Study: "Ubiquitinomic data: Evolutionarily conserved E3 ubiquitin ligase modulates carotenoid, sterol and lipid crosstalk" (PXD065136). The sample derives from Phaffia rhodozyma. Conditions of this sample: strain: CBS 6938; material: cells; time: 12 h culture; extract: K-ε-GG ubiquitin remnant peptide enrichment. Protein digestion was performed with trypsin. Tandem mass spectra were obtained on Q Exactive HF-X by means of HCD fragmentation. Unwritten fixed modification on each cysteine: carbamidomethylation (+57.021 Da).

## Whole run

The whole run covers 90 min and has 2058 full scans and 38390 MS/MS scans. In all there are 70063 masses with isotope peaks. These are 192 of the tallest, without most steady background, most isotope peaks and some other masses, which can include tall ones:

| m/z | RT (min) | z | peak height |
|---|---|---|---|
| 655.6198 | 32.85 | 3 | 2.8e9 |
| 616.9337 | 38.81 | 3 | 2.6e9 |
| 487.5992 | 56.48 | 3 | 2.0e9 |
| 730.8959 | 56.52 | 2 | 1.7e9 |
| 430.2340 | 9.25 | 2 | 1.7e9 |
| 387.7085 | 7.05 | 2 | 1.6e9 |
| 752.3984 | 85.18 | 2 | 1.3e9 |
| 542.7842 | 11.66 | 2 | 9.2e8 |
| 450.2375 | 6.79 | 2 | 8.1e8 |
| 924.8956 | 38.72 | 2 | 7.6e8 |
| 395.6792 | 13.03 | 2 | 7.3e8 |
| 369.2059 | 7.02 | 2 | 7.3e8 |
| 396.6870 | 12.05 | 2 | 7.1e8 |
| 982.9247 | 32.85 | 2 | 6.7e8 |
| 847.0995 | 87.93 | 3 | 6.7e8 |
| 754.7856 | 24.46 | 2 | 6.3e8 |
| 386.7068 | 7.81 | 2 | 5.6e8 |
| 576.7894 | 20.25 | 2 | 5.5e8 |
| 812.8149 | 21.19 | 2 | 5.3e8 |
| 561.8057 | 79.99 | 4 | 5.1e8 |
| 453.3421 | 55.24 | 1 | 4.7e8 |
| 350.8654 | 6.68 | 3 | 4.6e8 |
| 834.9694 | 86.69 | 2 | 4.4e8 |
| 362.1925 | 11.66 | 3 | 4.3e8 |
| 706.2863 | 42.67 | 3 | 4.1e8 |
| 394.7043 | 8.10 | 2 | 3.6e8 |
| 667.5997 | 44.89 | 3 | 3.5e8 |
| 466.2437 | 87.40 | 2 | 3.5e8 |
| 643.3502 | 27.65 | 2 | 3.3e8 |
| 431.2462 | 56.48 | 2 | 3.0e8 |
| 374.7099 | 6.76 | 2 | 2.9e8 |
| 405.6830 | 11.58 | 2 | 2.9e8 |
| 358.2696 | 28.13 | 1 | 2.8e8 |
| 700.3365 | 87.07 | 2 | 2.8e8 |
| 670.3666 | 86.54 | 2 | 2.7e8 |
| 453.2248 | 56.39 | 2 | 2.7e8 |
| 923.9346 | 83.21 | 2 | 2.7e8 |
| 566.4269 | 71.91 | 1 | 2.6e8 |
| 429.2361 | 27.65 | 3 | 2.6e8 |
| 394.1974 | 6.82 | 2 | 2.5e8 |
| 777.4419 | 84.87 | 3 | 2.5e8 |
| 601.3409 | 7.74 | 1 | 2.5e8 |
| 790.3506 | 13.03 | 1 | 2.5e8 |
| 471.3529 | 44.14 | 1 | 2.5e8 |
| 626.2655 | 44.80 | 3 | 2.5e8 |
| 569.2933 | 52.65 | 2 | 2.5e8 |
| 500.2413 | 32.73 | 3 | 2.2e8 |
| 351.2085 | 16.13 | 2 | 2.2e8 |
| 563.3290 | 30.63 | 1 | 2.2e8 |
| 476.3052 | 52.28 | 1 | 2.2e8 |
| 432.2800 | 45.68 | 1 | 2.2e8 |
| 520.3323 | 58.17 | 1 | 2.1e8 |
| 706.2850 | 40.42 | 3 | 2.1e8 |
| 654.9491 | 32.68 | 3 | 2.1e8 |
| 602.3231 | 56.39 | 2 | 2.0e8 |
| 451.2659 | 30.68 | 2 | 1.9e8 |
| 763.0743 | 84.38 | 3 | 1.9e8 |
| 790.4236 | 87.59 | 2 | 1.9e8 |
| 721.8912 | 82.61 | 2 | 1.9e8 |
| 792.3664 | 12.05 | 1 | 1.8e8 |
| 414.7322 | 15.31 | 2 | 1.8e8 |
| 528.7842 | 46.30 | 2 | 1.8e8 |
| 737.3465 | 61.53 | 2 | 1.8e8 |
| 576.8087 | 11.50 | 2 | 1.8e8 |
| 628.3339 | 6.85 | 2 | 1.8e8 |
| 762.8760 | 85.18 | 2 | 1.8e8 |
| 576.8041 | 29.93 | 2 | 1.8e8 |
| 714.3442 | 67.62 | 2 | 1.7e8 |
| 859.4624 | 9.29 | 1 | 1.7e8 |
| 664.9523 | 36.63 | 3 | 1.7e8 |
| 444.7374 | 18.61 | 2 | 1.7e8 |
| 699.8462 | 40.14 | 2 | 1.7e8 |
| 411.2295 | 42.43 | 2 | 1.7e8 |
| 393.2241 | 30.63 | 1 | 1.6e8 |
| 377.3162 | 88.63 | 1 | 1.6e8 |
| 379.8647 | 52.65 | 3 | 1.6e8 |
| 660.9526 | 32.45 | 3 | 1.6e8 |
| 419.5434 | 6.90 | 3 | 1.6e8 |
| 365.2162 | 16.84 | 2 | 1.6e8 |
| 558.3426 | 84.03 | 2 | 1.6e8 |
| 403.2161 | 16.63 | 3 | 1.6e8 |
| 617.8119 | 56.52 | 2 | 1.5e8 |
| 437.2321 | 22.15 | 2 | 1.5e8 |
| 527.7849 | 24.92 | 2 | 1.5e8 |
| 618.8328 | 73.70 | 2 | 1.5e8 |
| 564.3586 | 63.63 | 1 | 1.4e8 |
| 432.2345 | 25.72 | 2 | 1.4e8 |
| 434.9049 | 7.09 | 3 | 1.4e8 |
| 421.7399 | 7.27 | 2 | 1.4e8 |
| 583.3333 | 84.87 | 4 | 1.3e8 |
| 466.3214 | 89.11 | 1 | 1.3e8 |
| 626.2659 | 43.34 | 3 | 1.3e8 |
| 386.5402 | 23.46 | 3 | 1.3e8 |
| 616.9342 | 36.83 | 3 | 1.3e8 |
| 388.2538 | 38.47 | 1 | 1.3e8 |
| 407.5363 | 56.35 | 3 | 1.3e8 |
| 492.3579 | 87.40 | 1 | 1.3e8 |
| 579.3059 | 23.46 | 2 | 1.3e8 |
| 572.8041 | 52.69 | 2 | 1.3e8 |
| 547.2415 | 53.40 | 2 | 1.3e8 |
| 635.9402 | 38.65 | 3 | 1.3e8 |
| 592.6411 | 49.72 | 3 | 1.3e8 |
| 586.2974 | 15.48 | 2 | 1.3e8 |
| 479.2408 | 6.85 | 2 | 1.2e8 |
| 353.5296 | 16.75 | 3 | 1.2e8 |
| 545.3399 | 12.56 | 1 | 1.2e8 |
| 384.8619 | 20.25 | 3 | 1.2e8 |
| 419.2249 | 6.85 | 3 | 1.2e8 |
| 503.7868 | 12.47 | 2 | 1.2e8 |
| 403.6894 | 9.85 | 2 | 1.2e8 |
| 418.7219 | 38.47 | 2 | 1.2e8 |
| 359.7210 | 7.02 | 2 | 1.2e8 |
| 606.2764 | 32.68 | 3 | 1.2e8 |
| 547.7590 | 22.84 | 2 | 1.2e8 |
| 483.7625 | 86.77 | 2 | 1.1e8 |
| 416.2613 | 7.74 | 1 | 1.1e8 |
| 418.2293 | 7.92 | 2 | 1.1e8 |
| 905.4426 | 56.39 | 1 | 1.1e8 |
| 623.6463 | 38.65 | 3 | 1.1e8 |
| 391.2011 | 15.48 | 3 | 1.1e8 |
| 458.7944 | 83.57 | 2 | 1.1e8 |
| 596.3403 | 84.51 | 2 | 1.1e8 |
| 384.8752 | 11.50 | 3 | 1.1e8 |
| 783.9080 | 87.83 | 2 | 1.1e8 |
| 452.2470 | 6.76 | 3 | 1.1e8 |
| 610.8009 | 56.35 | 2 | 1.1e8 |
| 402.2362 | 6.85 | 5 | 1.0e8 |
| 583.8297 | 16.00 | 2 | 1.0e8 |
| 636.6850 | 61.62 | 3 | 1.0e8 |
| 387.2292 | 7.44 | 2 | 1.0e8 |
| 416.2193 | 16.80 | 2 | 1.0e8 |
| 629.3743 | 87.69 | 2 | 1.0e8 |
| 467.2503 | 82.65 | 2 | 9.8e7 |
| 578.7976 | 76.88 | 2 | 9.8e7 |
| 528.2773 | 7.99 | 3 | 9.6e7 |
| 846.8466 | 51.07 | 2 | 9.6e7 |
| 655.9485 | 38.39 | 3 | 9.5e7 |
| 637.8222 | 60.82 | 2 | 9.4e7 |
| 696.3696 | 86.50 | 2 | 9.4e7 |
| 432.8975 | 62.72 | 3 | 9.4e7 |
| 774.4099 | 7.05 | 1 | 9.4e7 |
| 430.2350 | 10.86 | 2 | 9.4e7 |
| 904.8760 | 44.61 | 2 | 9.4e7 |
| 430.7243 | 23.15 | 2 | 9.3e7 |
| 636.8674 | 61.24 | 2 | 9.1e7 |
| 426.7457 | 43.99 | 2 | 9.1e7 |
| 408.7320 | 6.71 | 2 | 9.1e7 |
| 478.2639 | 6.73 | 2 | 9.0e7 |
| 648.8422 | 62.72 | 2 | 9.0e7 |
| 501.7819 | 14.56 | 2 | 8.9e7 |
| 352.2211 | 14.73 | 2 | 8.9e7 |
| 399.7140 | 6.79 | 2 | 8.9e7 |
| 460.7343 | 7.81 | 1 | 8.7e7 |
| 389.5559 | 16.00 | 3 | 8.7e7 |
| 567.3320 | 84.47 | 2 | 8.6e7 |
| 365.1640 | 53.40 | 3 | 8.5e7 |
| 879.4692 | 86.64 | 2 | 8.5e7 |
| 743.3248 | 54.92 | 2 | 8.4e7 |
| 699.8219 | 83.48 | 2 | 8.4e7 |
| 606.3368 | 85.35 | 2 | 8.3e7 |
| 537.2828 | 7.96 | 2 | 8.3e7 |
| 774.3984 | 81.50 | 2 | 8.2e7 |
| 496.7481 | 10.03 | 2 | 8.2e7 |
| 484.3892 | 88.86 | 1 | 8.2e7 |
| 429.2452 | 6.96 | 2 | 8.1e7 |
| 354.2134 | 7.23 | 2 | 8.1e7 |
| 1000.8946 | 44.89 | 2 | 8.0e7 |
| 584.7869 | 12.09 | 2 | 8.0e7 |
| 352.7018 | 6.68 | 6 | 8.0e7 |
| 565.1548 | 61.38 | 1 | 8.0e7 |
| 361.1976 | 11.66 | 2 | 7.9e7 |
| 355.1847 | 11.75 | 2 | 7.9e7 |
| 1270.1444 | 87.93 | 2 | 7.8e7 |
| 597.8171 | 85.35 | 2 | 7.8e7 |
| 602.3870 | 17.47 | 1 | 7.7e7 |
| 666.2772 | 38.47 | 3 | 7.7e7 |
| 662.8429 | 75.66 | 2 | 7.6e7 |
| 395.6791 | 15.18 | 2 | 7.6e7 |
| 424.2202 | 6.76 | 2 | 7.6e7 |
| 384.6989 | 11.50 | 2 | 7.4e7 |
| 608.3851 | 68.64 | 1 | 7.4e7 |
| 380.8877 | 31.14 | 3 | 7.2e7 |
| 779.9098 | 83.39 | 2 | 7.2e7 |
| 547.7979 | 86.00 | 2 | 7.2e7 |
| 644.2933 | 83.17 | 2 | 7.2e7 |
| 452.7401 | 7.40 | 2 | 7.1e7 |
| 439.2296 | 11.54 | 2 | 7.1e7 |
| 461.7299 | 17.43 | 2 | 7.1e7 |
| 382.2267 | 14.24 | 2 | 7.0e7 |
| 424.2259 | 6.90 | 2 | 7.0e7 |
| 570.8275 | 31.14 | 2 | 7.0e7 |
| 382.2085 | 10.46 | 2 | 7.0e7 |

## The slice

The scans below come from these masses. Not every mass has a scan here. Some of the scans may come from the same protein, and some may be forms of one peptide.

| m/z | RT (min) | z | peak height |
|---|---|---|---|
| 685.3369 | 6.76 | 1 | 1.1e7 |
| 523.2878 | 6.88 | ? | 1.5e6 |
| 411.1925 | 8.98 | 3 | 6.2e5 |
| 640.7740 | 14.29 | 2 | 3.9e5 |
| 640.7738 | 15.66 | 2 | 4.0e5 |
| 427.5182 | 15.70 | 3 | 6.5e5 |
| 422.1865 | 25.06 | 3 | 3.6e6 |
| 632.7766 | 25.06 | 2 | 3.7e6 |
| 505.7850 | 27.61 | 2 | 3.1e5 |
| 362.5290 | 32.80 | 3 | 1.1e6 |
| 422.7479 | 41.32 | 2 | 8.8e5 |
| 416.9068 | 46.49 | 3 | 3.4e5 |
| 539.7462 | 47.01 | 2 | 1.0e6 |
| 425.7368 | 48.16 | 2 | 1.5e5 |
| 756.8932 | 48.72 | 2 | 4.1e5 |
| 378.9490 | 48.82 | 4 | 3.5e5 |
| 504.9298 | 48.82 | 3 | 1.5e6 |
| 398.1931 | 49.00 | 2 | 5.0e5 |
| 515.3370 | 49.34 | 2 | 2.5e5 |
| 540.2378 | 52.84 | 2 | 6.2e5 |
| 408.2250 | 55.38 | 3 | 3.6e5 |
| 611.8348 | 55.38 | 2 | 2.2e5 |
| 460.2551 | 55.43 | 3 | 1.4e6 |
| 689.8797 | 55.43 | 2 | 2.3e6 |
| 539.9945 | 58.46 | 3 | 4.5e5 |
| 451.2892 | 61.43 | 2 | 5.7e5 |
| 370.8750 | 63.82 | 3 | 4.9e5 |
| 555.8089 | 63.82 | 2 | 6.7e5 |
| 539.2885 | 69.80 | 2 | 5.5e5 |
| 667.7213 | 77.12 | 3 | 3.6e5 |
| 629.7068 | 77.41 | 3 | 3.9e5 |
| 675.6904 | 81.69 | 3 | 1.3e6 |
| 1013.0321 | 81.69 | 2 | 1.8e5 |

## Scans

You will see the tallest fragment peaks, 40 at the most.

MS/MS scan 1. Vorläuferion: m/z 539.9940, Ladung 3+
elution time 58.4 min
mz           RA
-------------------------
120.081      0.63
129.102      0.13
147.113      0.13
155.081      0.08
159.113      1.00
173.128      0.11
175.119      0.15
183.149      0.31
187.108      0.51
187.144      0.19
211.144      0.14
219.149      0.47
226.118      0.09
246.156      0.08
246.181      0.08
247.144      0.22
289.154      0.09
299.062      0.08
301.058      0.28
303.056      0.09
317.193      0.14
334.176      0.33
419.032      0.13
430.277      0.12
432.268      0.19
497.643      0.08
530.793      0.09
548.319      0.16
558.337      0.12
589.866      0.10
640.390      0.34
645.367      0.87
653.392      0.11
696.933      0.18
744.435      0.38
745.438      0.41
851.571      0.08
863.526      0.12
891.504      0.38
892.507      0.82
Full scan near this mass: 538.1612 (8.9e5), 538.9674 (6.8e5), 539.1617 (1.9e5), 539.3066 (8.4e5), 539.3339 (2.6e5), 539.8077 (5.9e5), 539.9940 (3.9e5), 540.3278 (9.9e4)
Ranking:
1. AGPLTAANAPKPALVVK 90%
From: Ribosome assembly factor mrt4 (A0A0F7SLG1, Phaffia rhodozyma)
Labelled peaks:
y13^2+ 640.390
y14^2+ 696.933
y1 147.113
y1-18 129.102
y3^2+ 173.128
y12^2+ 589.866
b3 226.118
y8 851.571
y2 246.181

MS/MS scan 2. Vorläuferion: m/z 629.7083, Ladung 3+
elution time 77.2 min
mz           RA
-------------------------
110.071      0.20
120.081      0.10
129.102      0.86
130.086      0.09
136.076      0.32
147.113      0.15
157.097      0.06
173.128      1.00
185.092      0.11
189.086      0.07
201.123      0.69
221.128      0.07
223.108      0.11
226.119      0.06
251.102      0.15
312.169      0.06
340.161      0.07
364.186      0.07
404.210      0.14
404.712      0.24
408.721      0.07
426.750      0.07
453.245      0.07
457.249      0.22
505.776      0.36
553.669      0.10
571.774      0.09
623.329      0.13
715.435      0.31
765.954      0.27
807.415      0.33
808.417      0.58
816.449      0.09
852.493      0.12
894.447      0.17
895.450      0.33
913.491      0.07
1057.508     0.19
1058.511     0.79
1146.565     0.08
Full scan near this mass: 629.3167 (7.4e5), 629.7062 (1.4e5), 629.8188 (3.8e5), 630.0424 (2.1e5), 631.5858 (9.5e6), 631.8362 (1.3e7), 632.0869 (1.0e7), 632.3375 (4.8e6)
Ranking:
1. DIKPQNLLIHPTTGVLK 90%
From: Pkinase-domain-containing protein (A0A0F7SEJ6, Phaffia rhodozyma)
Labelled peaks:
y1-18 129.102
a2 201.123
y7 715.435
y14^2+ 765.954
imm(H) 110.071
y1 147.113
y8 852.493
y15^3+ 553.669
y1-17 130.086
y8^2+ 426.750
int PQNL 453.245
int PQN 340.161

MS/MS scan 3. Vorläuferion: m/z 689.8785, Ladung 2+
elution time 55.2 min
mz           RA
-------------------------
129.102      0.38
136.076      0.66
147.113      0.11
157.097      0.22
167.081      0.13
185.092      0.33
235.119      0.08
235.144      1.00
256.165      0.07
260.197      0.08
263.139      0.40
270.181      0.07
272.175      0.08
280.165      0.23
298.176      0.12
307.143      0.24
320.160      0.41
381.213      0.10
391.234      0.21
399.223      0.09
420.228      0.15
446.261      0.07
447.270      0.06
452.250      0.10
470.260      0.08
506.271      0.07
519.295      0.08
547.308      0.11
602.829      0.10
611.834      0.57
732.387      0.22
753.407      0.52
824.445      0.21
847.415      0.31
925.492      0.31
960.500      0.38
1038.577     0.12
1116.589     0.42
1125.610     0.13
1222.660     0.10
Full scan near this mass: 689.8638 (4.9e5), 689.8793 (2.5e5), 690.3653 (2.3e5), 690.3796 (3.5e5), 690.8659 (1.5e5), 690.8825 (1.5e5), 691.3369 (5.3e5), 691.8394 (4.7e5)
Ranking:
1. GVPSLTAPHVICK 99%
From: Ribosome assembly factor mrt4 (A0A0F7SLG1, Phaffia rhodozyma)
Labelled peaks:
y11^2+ 611.834
y6 753.407
a2 129.102
y8 925.492
y2 307.143
int PSL-18 280.165
b2 157.097
y7 824.445
y3 420.228
y10 1125.610
y9 1038.577
int PSL 298.176
y1 147.113
y11 1222.660
y11-18^2+ 602.829
int PSLT 399.223
int PSLTA 470.260
y4 519.295
int PHVI 447.270
Likely co-fragmented peptide: YVGVIDGQTGEIK/2 at m/z 689.86, with y2 260.197, b2 263.139, b3 320.160, y4 446.261, y5 547.308, y7 732.387, y8 847.415, y9 960.500, y11 1116.589

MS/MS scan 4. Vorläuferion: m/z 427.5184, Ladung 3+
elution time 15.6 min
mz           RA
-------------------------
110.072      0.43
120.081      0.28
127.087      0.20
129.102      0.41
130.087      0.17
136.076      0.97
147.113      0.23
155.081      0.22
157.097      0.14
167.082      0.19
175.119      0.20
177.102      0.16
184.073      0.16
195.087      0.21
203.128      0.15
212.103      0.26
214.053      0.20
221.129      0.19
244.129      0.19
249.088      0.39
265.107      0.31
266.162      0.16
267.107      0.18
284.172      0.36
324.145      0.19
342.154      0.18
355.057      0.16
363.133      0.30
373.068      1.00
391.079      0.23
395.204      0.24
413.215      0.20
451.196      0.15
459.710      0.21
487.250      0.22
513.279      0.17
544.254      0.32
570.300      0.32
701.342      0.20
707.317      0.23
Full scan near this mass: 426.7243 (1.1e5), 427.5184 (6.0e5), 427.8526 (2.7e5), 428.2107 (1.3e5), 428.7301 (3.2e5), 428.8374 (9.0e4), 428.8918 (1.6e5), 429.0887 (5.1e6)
Ranking:
1. TM(+15.99)NPNYMEHK 99%
From: Pkinase-domain-containing protein (A0A0F7SEJ6, Phaffia rhodozyma)
Labelled peaks:
imm(Y) 136.076
imm(H) 110.072
y1-18 129.102
b2 249.088
y2 284.172
y4 544.254
b3 363.133
y3-18 395.204
y1 147.113
y5 707.317
y7^2+ 459.710
y3 413.215
y1-17 130.087
y2-18 266.162
y7-17^2+ 451.196

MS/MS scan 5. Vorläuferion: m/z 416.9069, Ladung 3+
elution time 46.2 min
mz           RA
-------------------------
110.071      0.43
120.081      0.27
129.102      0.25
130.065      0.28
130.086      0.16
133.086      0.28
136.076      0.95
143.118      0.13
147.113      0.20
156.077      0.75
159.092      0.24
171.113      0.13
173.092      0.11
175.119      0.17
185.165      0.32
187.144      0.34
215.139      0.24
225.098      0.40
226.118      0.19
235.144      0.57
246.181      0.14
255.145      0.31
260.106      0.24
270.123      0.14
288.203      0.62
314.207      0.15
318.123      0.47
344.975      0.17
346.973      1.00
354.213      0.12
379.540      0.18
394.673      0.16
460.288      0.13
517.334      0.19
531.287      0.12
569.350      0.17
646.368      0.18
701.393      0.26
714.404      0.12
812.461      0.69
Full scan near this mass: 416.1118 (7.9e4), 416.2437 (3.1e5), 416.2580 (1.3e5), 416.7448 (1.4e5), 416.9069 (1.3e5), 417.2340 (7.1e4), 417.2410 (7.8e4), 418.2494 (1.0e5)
Ranking:
1. LVSHPNVVDLR 90%
From: Pkinase-domain-containing protein (A0A0F7SEJ6, Phaffia rhodozyma)
Labelled peaks:
y7 812.461
y2 288.203
imm(H) 110.071
a2 185.165
y1 175.119

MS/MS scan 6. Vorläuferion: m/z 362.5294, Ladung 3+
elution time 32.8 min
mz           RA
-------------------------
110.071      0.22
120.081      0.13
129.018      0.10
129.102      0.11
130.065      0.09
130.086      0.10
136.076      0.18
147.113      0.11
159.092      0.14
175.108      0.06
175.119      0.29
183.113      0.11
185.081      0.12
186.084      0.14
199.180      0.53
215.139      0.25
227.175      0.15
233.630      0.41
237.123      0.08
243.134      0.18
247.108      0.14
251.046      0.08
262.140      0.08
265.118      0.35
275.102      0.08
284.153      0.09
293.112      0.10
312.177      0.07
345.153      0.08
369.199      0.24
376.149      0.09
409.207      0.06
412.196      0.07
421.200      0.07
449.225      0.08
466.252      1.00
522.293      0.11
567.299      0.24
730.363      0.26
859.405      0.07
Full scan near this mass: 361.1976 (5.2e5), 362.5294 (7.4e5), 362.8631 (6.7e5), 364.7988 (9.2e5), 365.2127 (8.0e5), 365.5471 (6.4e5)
Ranking:
1. LLEYTPGHR 99%
From: Pkinase-domain-containing protein (A0A0F7SEJ6, Phaffia rhodozyma)
Labelled peaks:
y4 466.252
a2 199.180
y4^2+ 233.630
int YT 265.118
y1 175.119
y6 730.363
int LE-28 215.139
y3 369.199
y5 567.299
imm(H) 110.071
imm(Y) 136.076
int LE 243.134
b2 227.175
int YT-18 247.108
int EY 293.112
y5^2+ 284.153
y4-17 449.225
int YT-28 237.123
int EY-18 275.102
y7 859.405
y2 312.177
y7-18^2+ 421.200

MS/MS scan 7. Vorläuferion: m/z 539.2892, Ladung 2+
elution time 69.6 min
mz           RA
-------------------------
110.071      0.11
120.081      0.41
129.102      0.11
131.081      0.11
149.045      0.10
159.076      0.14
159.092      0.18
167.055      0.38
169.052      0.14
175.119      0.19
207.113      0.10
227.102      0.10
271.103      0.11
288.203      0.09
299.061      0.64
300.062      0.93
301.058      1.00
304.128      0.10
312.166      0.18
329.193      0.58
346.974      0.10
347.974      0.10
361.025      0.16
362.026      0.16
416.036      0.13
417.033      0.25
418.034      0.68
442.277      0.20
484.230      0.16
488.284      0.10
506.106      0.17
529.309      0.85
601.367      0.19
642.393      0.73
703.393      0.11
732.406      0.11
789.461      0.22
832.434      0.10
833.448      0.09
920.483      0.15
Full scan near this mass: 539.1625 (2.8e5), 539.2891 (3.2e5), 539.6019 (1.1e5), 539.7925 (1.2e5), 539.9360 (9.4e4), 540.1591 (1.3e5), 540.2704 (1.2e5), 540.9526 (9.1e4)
Ranking:
1. GGSSFLSIPGR 99%
From: S-adenosylmethionine transporter (A0A0F7SFA7, Phaffia rhodozyma)
Labelled peaks:
y5 529.309
y6 642.393
y3 329.193
imm(F) 120.081
y7 789.461
y4 442.277
y1 175.119
y3-17 312.166
b4-18 271.103
Likely co-fragmented peptide: SASTMLAELR/2 at m/z 539.78, with b2 159.076, y2 288.203, y4 488.284, y5 601.367, y6 732.406, y7 833.448, y8 920.483

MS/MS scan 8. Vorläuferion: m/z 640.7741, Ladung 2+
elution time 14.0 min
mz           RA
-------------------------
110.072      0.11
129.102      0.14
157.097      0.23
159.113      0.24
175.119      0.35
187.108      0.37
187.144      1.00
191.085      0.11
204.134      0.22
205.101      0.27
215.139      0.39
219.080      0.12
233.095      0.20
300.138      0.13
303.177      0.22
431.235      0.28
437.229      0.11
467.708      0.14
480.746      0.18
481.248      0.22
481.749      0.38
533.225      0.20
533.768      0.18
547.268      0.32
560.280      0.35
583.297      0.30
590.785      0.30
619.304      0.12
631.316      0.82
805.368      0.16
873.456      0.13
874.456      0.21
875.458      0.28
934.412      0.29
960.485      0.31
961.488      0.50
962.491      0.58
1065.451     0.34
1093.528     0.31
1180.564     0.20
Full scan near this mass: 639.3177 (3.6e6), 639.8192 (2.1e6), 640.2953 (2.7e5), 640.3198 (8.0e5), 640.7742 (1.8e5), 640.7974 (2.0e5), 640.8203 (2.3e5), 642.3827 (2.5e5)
Ranking:
1. TMNPNYM(+15.99)EHK 60%
From: Pkinase-domain-containing protein (A0A0F7SEJ6, Phaffia rhodozyma), if the peptide is right
Labelled peaks:
y7 934.412
a2 205.101
b2 233.095
y7^2+ 467.708
y1-18 129.102
imm(H) 110.072

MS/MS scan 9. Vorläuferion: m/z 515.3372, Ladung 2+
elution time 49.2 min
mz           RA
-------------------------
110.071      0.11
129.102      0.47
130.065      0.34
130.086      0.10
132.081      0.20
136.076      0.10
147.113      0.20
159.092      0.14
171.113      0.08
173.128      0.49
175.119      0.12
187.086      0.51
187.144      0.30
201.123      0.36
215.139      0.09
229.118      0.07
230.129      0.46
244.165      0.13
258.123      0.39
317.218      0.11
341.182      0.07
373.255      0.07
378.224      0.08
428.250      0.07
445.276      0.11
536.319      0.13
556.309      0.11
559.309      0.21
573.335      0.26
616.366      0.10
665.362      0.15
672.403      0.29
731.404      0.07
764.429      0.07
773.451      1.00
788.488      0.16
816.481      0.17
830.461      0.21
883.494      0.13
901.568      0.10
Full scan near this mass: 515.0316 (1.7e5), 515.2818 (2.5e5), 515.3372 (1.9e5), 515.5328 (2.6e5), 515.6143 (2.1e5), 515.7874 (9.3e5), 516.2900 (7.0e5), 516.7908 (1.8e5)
Ranking:
1. KLGLATSLVK 90%
From: Ribosome assembly factor mrt4 (A0A0F7SLG1, Phaffia rhodozyma)
Labelled peaks:
y1-18 129.102
y1 147.113
y8 788.488
y1-17 130.086
y9 901.568
Likely co-fragmented peptide: AWTVQQGIK/2 at m/z 515.79, with b2 258.123, y3 317.218, y4 445.276, y5 573.335, y6 672.403, y7 773.451

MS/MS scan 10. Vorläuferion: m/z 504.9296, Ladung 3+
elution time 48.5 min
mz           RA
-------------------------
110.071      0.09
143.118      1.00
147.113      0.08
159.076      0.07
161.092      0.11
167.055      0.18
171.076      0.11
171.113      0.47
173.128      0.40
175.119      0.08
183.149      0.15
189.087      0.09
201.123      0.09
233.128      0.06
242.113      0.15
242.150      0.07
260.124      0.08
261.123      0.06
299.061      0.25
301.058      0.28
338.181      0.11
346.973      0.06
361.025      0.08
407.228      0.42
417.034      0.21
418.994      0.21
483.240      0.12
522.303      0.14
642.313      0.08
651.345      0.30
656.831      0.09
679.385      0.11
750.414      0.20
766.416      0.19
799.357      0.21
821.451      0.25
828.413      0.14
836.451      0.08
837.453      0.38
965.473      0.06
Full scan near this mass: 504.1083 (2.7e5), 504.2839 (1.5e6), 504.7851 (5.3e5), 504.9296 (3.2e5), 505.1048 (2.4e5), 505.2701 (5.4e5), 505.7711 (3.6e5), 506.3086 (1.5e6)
Ranking:
1. SLAYIHSVGICHR 90%
From: Pkinase-domain-containing protein (A0A0F7SEJ6, Phaffia rhodozyma)
Labelled peaks:
a2 173.128
y7 828.413
y8^2+ 483.240
b2 201.123
y11^2+ 656.831
imm(H) 110.071
y1 175.119
y5 642.313
y8 965.473

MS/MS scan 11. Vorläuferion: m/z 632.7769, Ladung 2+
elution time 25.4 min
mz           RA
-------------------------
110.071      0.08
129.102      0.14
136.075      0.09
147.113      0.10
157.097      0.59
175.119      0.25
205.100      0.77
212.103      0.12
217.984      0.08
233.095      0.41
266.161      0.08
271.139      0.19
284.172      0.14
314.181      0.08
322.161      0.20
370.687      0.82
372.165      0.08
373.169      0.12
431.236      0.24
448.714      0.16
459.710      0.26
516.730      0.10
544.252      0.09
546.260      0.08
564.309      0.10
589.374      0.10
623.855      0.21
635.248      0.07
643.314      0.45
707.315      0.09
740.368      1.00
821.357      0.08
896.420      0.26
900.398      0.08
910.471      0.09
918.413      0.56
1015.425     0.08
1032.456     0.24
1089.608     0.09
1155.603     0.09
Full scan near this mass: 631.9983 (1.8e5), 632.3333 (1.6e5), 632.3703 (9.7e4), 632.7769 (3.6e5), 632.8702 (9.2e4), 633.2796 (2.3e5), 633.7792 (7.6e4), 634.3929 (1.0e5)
Relative to scan 4, the neutral mass is about 15.99 Da lighter. Recurring here: that scan's y1, y2, y4, y5 and y7^2+. Moved by the same mass: that scan's b2 to 233.095.
Ranking:
1. TMNPNYMEHK 99%
From: Pkinase-domain-containing protein (A0A0F7SEJ6, Phaffia rhodozyma)
Labelled peaks:
a2 205.100
y7 918.413
b2 233.095
y7^2+ 459.710
y8 1032.456
y2 284.172
y1-18 129.102
y8^2+ 516.730
y1 147.113
y4 544.252
y5 707.315
imm(Y) 136.075
imm(H) 110.071
y7-18 900.398
y2-18 266.161
y6 821.357
y8-17 1015.425
int PNYME 635.248

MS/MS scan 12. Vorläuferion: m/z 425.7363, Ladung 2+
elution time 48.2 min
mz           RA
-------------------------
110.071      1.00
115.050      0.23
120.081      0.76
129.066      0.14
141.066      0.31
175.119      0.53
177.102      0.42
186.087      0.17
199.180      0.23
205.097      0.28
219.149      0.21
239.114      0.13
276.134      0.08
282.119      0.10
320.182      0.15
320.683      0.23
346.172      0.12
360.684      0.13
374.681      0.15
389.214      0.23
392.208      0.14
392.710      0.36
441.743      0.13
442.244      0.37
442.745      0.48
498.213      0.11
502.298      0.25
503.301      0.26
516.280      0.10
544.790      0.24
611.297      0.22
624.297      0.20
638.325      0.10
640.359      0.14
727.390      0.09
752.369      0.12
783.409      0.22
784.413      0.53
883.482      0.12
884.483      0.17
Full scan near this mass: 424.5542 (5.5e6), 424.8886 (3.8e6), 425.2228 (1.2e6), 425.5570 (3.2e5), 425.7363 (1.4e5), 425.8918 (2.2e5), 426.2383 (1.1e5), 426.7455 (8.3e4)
Ranking:
1. LIDFGSAK 30%
From: Pkinase-domain-containing protein (A0A0F7SEJ6, Phaffia rhodozyma), if the peptide is right
Labelled peaks:
imm(F) 120.081
a2 199.180
y6 624.297
y7-17^2+ 360.684

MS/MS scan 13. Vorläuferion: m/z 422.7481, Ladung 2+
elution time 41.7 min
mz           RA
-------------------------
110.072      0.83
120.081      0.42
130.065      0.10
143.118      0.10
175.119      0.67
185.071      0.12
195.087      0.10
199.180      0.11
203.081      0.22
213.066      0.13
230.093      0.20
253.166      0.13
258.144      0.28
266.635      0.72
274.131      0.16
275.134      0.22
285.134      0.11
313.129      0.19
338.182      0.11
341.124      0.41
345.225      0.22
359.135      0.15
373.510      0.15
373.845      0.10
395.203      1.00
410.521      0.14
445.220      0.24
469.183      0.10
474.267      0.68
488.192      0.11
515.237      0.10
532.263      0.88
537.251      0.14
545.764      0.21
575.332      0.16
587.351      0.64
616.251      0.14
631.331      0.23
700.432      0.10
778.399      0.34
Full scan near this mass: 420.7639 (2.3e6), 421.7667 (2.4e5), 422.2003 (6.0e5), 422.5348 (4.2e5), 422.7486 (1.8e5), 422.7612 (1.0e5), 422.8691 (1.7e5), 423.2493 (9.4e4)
Ranking:
1. SGLIEAVR 99%
From: Ribosome assembly factor mrt4 (A0A0F7SLG1, Phaffia rhodozyma)
Labelled peaks:
y4 474.267
y1 175.119
y5 587.351
b3 258.144
y3 345.225
y6 700.432

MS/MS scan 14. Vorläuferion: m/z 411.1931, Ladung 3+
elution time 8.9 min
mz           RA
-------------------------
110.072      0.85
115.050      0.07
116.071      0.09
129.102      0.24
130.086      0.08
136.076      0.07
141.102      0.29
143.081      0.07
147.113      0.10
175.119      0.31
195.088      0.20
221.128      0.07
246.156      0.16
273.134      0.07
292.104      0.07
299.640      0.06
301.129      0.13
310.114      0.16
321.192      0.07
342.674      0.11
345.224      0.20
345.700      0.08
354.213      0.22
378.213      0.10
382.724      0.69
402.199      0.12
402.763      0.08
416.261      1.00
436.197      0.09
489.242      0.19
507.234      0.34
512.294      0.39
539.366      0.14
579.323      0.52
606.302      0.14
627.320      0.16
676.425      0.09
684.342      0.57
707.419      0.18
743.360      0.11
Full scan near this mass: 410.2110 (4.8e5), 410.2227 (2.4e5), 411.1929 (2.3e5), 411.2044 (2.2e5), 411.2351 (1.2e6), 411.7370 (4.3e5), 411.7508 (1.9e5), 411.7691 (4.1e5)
Ranking:
1. STHYHVACTR 99%
From: DNA primase large subunit (A0A0F7SQY2, Phaffia rhodozyma)
Labelled peaks:
imm(H) 110.072
y4 507.234
y1 175.119
y5 606.302
y6 743.360
y3 436.197
imm(Y) 136.076

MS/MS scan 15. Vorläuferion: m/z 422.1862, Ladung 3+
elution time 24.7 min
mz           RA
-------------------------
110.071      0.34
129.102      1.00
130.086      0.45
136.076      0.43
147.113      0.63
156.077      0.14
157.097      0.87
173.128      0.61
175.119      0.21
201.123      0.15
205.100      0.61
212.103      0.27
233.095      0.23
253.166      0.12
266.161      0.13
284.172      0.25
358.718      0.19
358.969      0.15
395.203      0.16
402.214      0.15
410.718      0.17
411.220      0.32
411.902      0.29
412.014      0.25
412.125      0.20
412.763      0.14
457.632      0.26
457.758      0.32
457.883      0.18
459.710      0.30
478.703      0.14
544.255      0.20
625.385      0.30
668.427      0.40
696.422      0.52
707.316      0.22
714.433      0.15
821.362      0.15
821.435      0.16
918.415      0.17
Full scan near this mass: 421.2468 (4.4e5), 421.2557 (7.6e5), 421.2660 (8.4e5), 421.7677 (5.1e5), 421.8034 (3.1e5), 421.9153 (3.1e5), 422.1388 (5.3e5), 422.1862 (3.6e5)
Same neutral mass as scan 11, in a different charge state. The peaks in common include scan 11's b2, y1, y2, y4, y5, y6, y7 and y7^2+.
Ranking:
1. TMNPNYMEHK 99%
From: Pkinase-domain-containing protein (A0A0F7SEJ6, Phaffia rhodozyma)
Labelled peaks:
y1-18 129.102
y1 147.113
a2 205.100
y1-17 130.086
imm(Y) 136.076
imm(H) 110.071
y7^2+ 459.710
y2 284.172
b2 233.095
y5 707.316
y4 544.255
y7 918.415
y3-18 395.203
y6 821.362
y2-18 266.161

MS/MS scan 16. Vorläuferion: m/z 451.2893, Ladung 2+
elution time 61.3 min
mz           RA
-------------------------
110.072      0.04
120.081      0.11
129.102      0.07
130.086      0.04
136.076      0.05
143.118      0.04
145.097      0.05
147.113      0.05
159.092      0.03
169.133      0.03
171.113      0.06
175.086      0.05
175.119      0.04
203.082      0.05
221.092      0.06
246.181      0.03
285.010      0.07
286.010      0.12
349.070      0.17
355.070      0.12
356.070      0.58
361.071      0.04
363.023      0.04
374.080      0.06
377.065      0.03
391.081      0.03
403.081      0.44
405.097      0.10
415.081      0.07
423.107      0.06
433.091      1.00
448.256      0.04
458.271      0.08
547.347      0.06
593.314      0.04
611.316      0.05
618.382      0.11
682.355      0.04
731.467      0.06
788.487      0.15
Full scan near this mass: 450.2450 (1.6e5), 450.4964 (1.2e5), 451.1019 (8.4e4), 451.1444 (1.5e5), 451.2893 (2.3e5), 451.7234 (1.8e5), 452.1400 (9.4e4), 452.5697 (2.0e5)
Ranking:
1. LGLATSLVK 90%
From: Ribosome assembly factor mrt4 (A0A0F7SLG1, Phaffia rhodozyma)
Labelled peaks:
y8 788.487
y6 618.382
y1-18 129.102
y5 547.347
b2 171.113
y7 731.467
y1 147.113
a2 143.118
y1-17 130.086
y2 246.181

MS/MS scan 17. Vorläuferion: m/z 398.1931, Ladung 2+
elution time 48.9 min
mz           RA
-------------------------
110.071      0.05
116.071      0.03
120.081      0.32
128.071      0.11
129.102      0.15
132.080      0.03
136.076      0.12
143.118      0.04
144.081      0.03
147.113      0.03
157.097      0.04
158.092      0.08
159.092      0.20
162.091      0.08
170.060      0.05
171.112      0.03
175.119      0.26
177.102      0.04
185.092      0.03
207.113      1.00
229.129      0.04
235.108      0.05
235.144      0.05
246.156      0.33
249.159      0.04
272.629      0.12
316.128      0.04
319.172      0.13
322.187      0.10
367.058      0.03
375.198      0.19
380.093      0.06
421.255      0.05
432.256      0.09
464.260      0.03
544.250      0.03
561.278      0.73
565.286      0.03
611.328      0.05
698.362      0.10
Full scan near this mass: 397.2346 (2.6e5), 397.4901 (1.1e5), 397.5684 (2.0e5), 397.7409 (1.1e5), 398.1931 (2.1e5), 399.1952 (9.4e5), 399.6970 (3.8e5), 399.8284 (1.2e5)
Ranking: unknown

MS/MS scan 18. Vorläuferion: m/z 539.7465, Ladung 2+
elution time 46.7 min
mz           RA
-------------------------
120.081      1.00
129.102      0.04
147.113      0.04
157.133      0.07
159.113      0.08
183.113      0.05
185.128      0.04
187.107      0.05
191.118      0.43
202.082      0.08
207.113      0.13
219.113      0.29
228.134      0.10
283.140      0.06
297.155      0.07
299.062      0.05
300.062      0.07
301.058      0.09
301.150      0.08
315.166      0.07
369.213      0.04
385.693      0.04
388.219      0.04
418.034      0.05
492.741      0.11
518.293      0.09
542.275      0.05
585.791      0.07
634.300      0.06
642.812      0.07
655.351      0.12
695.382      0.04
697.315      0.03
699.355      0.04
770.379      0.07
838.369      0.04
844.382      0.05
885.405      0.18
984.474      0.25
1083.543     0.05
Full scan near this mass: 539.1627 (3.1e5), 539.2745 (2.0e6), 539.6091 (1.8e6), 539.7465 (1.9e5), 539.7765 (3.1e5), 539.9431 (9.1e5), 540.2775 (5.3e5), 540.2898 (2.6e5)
Ranking:
1. SFFYSNGEK 90%
From: Pkinase-domain-containing protein (A0A0F7SEJ6, Phaffia rhodozyma)
Labelled peaks:
imm(F) 120.081
a2 207.113
y3-18 315.166
y7 844.382
y1-18 129.102
y1 147.113
y6 697.315

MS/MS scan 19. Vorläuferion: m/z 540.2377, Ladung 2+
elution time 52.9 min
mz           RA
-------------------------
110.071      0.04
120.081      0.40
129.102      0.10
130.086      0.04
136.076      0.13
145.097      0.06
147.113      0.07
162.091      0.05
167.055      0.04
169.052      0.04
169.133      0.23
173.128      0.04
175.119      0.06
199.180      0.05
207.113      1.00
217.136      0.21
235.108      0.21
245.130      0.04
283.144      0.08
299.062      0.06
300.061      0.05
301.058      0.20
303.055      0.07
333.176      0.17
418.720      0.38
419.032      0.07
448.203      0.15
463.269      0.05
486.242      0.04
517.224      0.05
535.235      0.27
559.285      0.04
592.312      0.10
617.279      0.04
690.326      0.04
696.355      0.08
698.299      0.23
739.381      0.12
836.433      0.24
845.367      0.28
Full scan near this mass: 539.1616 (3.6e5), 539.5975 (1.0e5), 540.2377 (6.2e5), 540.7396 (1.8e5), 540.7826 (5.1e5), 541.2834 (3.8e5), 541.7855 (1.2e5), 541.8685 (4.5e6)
Relative to scan 18, the neutral mass is about 0.98 Da heavier. Recurring here: that scan's y1. Moved by the same mass: scan 18's y6 to 698.299, y7 to 845.367.
Ranking:
1. SFFYSN(+0.98)GEK 99%
From: Pkinase-domain-containing protein (A0A0F7SEJ6, Phaffia rhodozyma)
Labelled peaks:
a2 207.113
imm(F) 120.081
y7 845.367
y5 535.235
y6 698.299
b2 235.108
y3 333.176
y4 448.203
imm(Y) 136.076
y1-18 129.102
y1 147.113
y5-18 517.224
y1-17 130.086

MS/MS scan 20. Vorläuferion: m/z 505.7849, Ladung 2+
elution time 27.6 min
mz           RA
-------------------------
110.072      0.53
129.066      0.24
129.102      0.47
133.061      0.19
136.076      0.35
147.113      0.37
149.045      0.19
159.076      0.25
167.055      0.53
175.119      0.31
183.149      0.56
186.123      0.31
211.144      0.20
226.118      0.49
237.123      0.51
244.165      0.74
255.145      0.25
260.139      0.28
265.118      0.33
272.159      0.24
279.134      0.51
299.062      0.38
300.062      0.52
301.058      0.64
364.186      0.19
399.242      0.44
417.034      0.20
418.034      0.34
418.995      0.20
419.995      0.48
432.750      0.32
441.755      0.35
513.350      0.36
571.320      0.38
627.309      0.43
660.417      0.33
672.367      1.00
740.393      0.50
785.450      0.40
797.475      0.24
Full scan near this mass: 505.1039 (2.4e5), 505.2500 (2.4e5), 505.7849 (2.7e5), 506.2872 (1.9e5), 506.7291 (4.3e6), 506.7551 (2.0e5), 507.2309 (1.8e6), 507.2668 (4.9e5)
Compared with scan 1, the neutral mass is about 607.40 Da lighter. The peaks in common include that scan's b3 and y1. Moved by the same mass: scan 1's y8 to 244.165 (y2 here).
Ranking:
1. AGPLTAANAPK 99%
From: Ribosome assembly factor mrt4 (A0A0F7SLG1, Phaffia rhodozyma)
Labelled peaks:
y7 672.367
y2 244.165
b3 226.118
y1-18 129.102
y8 785.450
y6 571.320
y1 147.113
y9^2+ 441.755
y9-18^2+ 432.750
b2 129.066

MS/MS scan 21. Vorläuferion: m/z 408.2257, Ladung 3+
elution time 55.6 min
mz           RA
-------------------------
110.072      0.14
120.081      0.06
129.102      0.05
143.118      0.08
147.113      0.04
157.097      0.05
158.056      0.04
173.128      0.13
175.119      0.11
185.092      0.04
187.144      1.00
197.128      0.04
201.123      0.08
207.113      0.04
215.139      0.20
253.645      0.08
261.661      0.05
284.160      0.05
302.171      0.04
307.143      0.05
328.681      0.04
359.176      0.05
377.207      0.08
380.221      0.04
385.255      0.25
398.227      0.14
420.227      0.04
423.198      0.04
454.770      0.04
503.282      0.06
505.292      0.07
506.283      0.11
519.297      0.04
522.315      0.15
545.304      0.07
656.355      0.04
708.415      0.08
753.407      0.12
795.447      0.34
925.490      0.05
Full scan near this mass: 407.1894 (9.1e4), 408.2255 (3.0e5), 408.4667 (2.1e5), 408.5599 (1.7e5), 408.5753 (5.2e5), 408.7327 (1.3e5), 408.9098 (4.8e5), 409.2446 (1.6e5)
Relative to scan 3, the neutral mass is about 156.09 Da lighter. Shared peaks include that scan's y1, y2, y3, y4, y6 and y8.
Ranking:
1. PSLTAPHVICK 99%
From: Ribosome assembly factor mrt4 (A0A0F7SLG1, Phaffia rhodozyma)
Labelled peaks:
imm(H) 110.072
y6 753.407
y6^2+ 377.207
y2 307.143
y1-18 129.102
y8 925.490
a2 157.097
y4 519.297
b2 185.092
y5 656.355
y1 147.113
y3 420.227
y5^2+ 328.681

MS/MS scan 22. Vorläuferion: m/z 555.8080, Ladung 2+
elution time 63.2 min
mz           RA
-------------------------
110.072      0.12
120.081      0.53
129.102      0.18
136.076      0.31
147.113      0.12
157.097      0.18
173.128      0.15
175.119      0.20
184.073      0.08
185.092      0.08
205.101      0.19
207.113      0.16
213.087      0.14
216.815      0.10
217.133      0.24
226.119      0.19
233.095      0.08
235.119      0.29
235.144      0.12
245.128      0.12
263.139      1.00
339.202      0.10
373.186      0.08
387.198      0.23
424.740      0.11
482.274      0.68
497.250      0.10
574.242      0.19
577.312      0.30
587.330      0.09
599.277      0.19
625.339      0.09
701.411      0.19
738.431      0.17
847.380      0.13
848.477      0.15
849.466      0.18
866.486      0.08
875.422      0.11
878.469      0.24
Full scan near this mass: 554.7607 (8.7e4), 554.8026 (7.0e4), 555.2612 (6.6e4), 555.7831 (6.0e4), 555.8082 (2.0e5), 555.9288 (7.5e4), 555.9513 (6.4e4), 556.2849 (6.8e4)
Ranking:
1. FPQIKPHPF 99%
From: Pkinase-domain-containing protein (A0A0F7SEJ6, Phaffia rhodozyma)
Labelled peaks:
y2 263.139
y8^2+ 482.274
imm(F) 120.081
int PH 235.119
a2 217.133
int PQIKPH 701.411
int PQ 226.119
y7-17 849.466
y6 738.431
b7 848.477
b2 245.128
imm(H) 110.072
b7^2+ 424.740
y4 497.250
int PQI 339.202
y5 625.339
b3 373.186
y7 866.486

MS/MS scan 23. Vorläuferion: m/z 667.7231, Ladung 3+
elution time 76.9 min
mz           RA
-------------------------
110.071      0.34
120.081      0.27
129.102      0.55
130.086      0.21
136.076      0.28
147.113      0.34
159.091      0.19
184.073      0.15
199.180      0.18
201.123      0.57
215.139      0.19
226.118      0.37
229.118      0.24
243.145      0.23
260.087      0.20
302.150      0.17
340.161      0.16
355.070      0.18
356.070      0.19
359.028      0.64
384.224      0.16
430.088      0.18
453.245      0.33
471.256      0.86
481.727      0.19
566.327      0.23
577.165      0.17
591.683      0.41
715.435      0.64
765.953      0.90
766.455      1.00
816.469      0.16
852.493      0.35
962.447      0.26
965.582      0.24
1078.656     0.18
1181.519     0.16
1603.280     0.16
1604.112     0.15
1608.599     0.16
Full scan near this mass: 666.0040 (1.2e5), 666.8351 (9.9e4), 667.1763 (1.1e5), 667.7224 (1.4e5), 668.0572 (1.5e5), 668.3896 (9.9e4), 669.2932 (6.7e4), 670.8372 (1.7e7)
Compared with scan 2, the neutral mass is about 114.04 Da heavier. The peaks in common include that scan's y1, y7, y8 and y14^2+. Shifted by that mass, divided by the ion's charge: that scan's y15^3+ to 591.683.
Ranking:
1. DIK(+114.04)PQNLLIHPTTGVLK 90%
From: Pkinase-domain-containing protein (A0A0F7SEJ6, Phaffia rhodozyma)
Labelled peaks:
y14^2+ M+1 766.455
y14^2+ 765.953
b3 471.256
y7 715.435
a2 201.123
y1-18 129.102
y15^3+ 591.683
int PQ 226.118
y8 852.493
y1 147.113
imm(H) 110.071
b3-18 453.245
y9 965.582
b2 229.118
b9-18^2+ 566.327
y1-17 130.086
y10 1078.656
int PQN 340.161

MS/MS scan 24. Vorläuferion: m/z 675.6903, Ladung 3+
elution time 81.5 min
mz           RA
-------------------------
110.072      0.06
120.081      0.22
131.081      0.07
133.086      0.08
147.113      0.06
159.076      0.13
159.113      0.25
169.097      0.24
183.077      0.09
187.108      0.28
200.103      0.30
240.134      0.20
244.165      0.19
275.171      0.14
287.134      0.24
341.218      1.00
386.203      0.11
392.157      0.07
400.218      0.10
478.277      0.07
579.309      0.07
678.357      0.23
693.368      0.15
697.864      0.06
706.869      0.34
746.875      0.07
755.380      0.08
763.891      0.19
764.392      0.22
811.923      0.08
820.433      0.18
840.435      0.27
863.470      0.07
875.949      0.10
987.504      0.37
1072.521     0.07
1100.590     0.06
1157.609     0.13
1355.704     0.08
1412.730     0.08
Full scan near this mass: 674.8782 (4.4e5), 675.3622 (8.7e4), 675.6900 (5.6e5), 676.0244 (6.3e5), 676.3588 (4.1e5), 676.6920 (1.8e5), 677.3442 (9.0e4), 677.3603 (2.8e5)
Ranking:
1. VSAQLNGPTGLFFTNHPPK 99%
From: Ribosome assembly factor mrt4 (A0A0F7SLG1, Phaffia rhodozyma)
Labelled peaks:
y3 341.218
y8 987.504
y13^2+ 706.869
int AQ 200.103
b2 187.108
y7 840.435
a2 159.113
b2-18 169.097
int SAQ 287.134
y12^2+ 678.357
y14^2+ M+1 764.392
imm(F) 120.081
b3-18 240.134
y2 244.165
y14^2+ 763.891
y15^2+ 820.433
y6 693.368
y10 1157.609
int SA 159.076
b4 386.203
y16-17^2+ 875.949
int SAQL 400.218
y15-17^2+ 811.923
y14-17^2+ 755.380
y12 1355.704
y13 1412.730
y4 478.277
int SA-28 131.081
y10^2+ 579.309
y9 1100.590
imm(H) 110.072
y13-18^2+ 697.864
y1 147.113

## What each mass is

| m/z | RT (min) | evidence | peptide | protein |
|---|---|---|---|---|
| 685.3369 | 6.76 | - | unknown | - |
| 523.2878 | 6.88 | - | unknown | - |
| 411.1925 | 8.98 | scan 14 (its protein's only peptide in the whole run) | STHYHVACTR | DNA primase large subunit (A0A0F7SQY2) (rests on one peptide) |
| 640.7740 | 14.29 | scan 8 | TMNPNYM(+15.99)EHK (uncertain) | Pkinase-domain-containing protein (A0A0F7SEJ6), if the peptide is right |
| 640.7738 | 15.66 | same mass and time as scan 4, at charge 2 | TM(+15.99)NPNYMEHK | Pkinase-domain-containing protein (A0A0F7SEJ6) |
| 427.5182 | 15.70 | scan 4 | TM(+15.99)NPNYMEHK | Pkinase-domain-containing protein (A0A0F7SEJ6) |
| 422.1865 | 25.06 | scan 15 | TMNPNYMEHK | Pkinase-domain-containing protein (A0A0F7SEJ6) |
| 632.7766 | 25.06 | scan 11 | TMNPNYMEHK | Pkinase-domain-containing protein (A0A0F7SEJ6) |
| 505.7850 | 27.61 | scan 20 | AGPLTAANAPK | Ribosome assembly factor mrt4 (A0A0F7SLG1) |
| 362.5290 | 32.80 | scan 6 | LLEYTPGHR | Pkinase-domain-containing protein (A0A0F7SEJ6) |
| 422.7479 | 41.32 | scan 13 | SGLIEAVR | Ribosome assembly factor mrt4 (A0A0F7SLG1) |
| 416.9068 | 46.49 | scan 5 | LVSHPNVVDLR | Pkinase-domain-containing protein (A0A0F7SEJ6) |
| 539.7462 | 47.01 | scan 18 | SFFYSNGEK | Pkinase-domain-containing protein (A0A0F7SEJ6) |
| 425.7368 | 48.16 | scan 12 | LIDFGSAK (only a guess) | Pkinase-domain-containing protein (A0A0F7SEJ6), if the peptide is right |
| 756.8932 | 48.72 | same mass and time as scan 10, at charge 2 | SLAYIHSVGICHR | Pkinase-domain-containing protein (A0A0F7SEJ6) |
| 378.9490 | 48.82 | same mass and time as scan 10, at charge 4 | SLAYIHSVGICHR | Pkinase-domain-containing protein (A0A0F7SEJ6) |
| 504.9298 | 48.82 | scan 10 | SLAYIHSVGICHR | Pkinase-domain-containing protein (A0A0F7SEJ6) |
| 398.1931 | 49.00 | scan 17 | unknown | - |
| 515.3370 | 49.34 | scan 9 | KLGLATSLVK | Ribosome assembly factor mrt4 (A0A0F7SLG1) |
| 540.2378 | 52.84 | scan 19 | SFFYSN(+0.98)GEK | Pkinase-domain-containing protein (A0A0F7SEJ6) |
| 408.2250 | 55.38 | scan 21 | PSLTAPHVICK | Ribosome assembly factor mrt4 (A0A0F7SLG1) |
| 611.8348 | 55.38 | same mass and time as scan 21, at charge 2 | PSLTAPHVICK | Ribosome assembly factor mrt4 (A0A0F7SLG1) |
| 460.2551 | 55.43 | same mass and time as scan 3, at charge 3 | GVPSLTAPHVICK | Ribosome assembly factor mrt4 (A0A0F7SLG1) |
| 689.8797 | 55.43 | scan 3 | GVPSLTAPHVICK | Ribosome assembly factor mrt4 (A0A0F7SLG1) |
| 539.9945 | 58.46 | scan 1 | AGPLTAANAPKPALVVK | Ribosome assembly factor mrt4 (A0A0F7SLG1) |
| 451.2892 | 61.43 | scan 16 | LGLATSLVK | Ribosome assembly factor mrt4 (A0A0F7SLG1) |
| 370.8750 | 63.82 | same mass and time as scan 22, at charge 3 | FPQIKPHPF | Pkinase-domain-containing protein (A0A0F7SEJ6) |
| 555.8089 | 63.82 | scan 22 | FPQIKPHPF | Pkinase-domain-containing protein (A0A0F7SEJ6) |
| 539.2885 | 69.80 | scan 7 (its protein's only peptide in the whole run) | GGSSFLSIPGR | S-adenosylmethionine transporter (A0A0F7SFA7) (rests on one peptide) |
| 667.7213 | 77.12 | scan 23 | DIK(+114.04)PQNLLIHPTTGVLK | Pkinase-domain-containing protein (A0A0F7SEJ6) |
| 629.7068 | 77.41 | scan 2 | DIKPQNLLIHPTTGVLK | Pkinase-domain-containing protein (A0A0F7SEJ6) |
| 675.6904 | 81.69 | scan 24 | VSAQLNGPTGLFFTNHPPK | Ribosome assembly factor mrt4 (A0A0F7SLG1) |
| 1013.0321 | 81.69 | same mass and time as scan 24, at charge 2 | VSAQLNGPTGLFFTNHPPK | Ribosome assembly factor mrt4 (A0A0F7SLG1) |

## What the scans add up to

- Scans 1, 3, 9, 13, 16, 20, 21 and 24: 8 peptides of Ribosome assembly factor mrt4 (A0A0F7SLG1, Phaffia rhodozyma). These scans cover residues 24-31, 93-111, 163-185 and 224-240 of its 260 residues.
- Scans 2, 4, 5, 6, 10, 11, 15, 18, 19, 22 and 23: 7 peptides of Pkinase-domain-containing protein (A0A0F7SEJ6, Phaffia rhodozyma). These scans cover residues 99-118, 164-193, 279-297 and 316-324 of its 405 residues. Scans 8 and 12 may belong here too.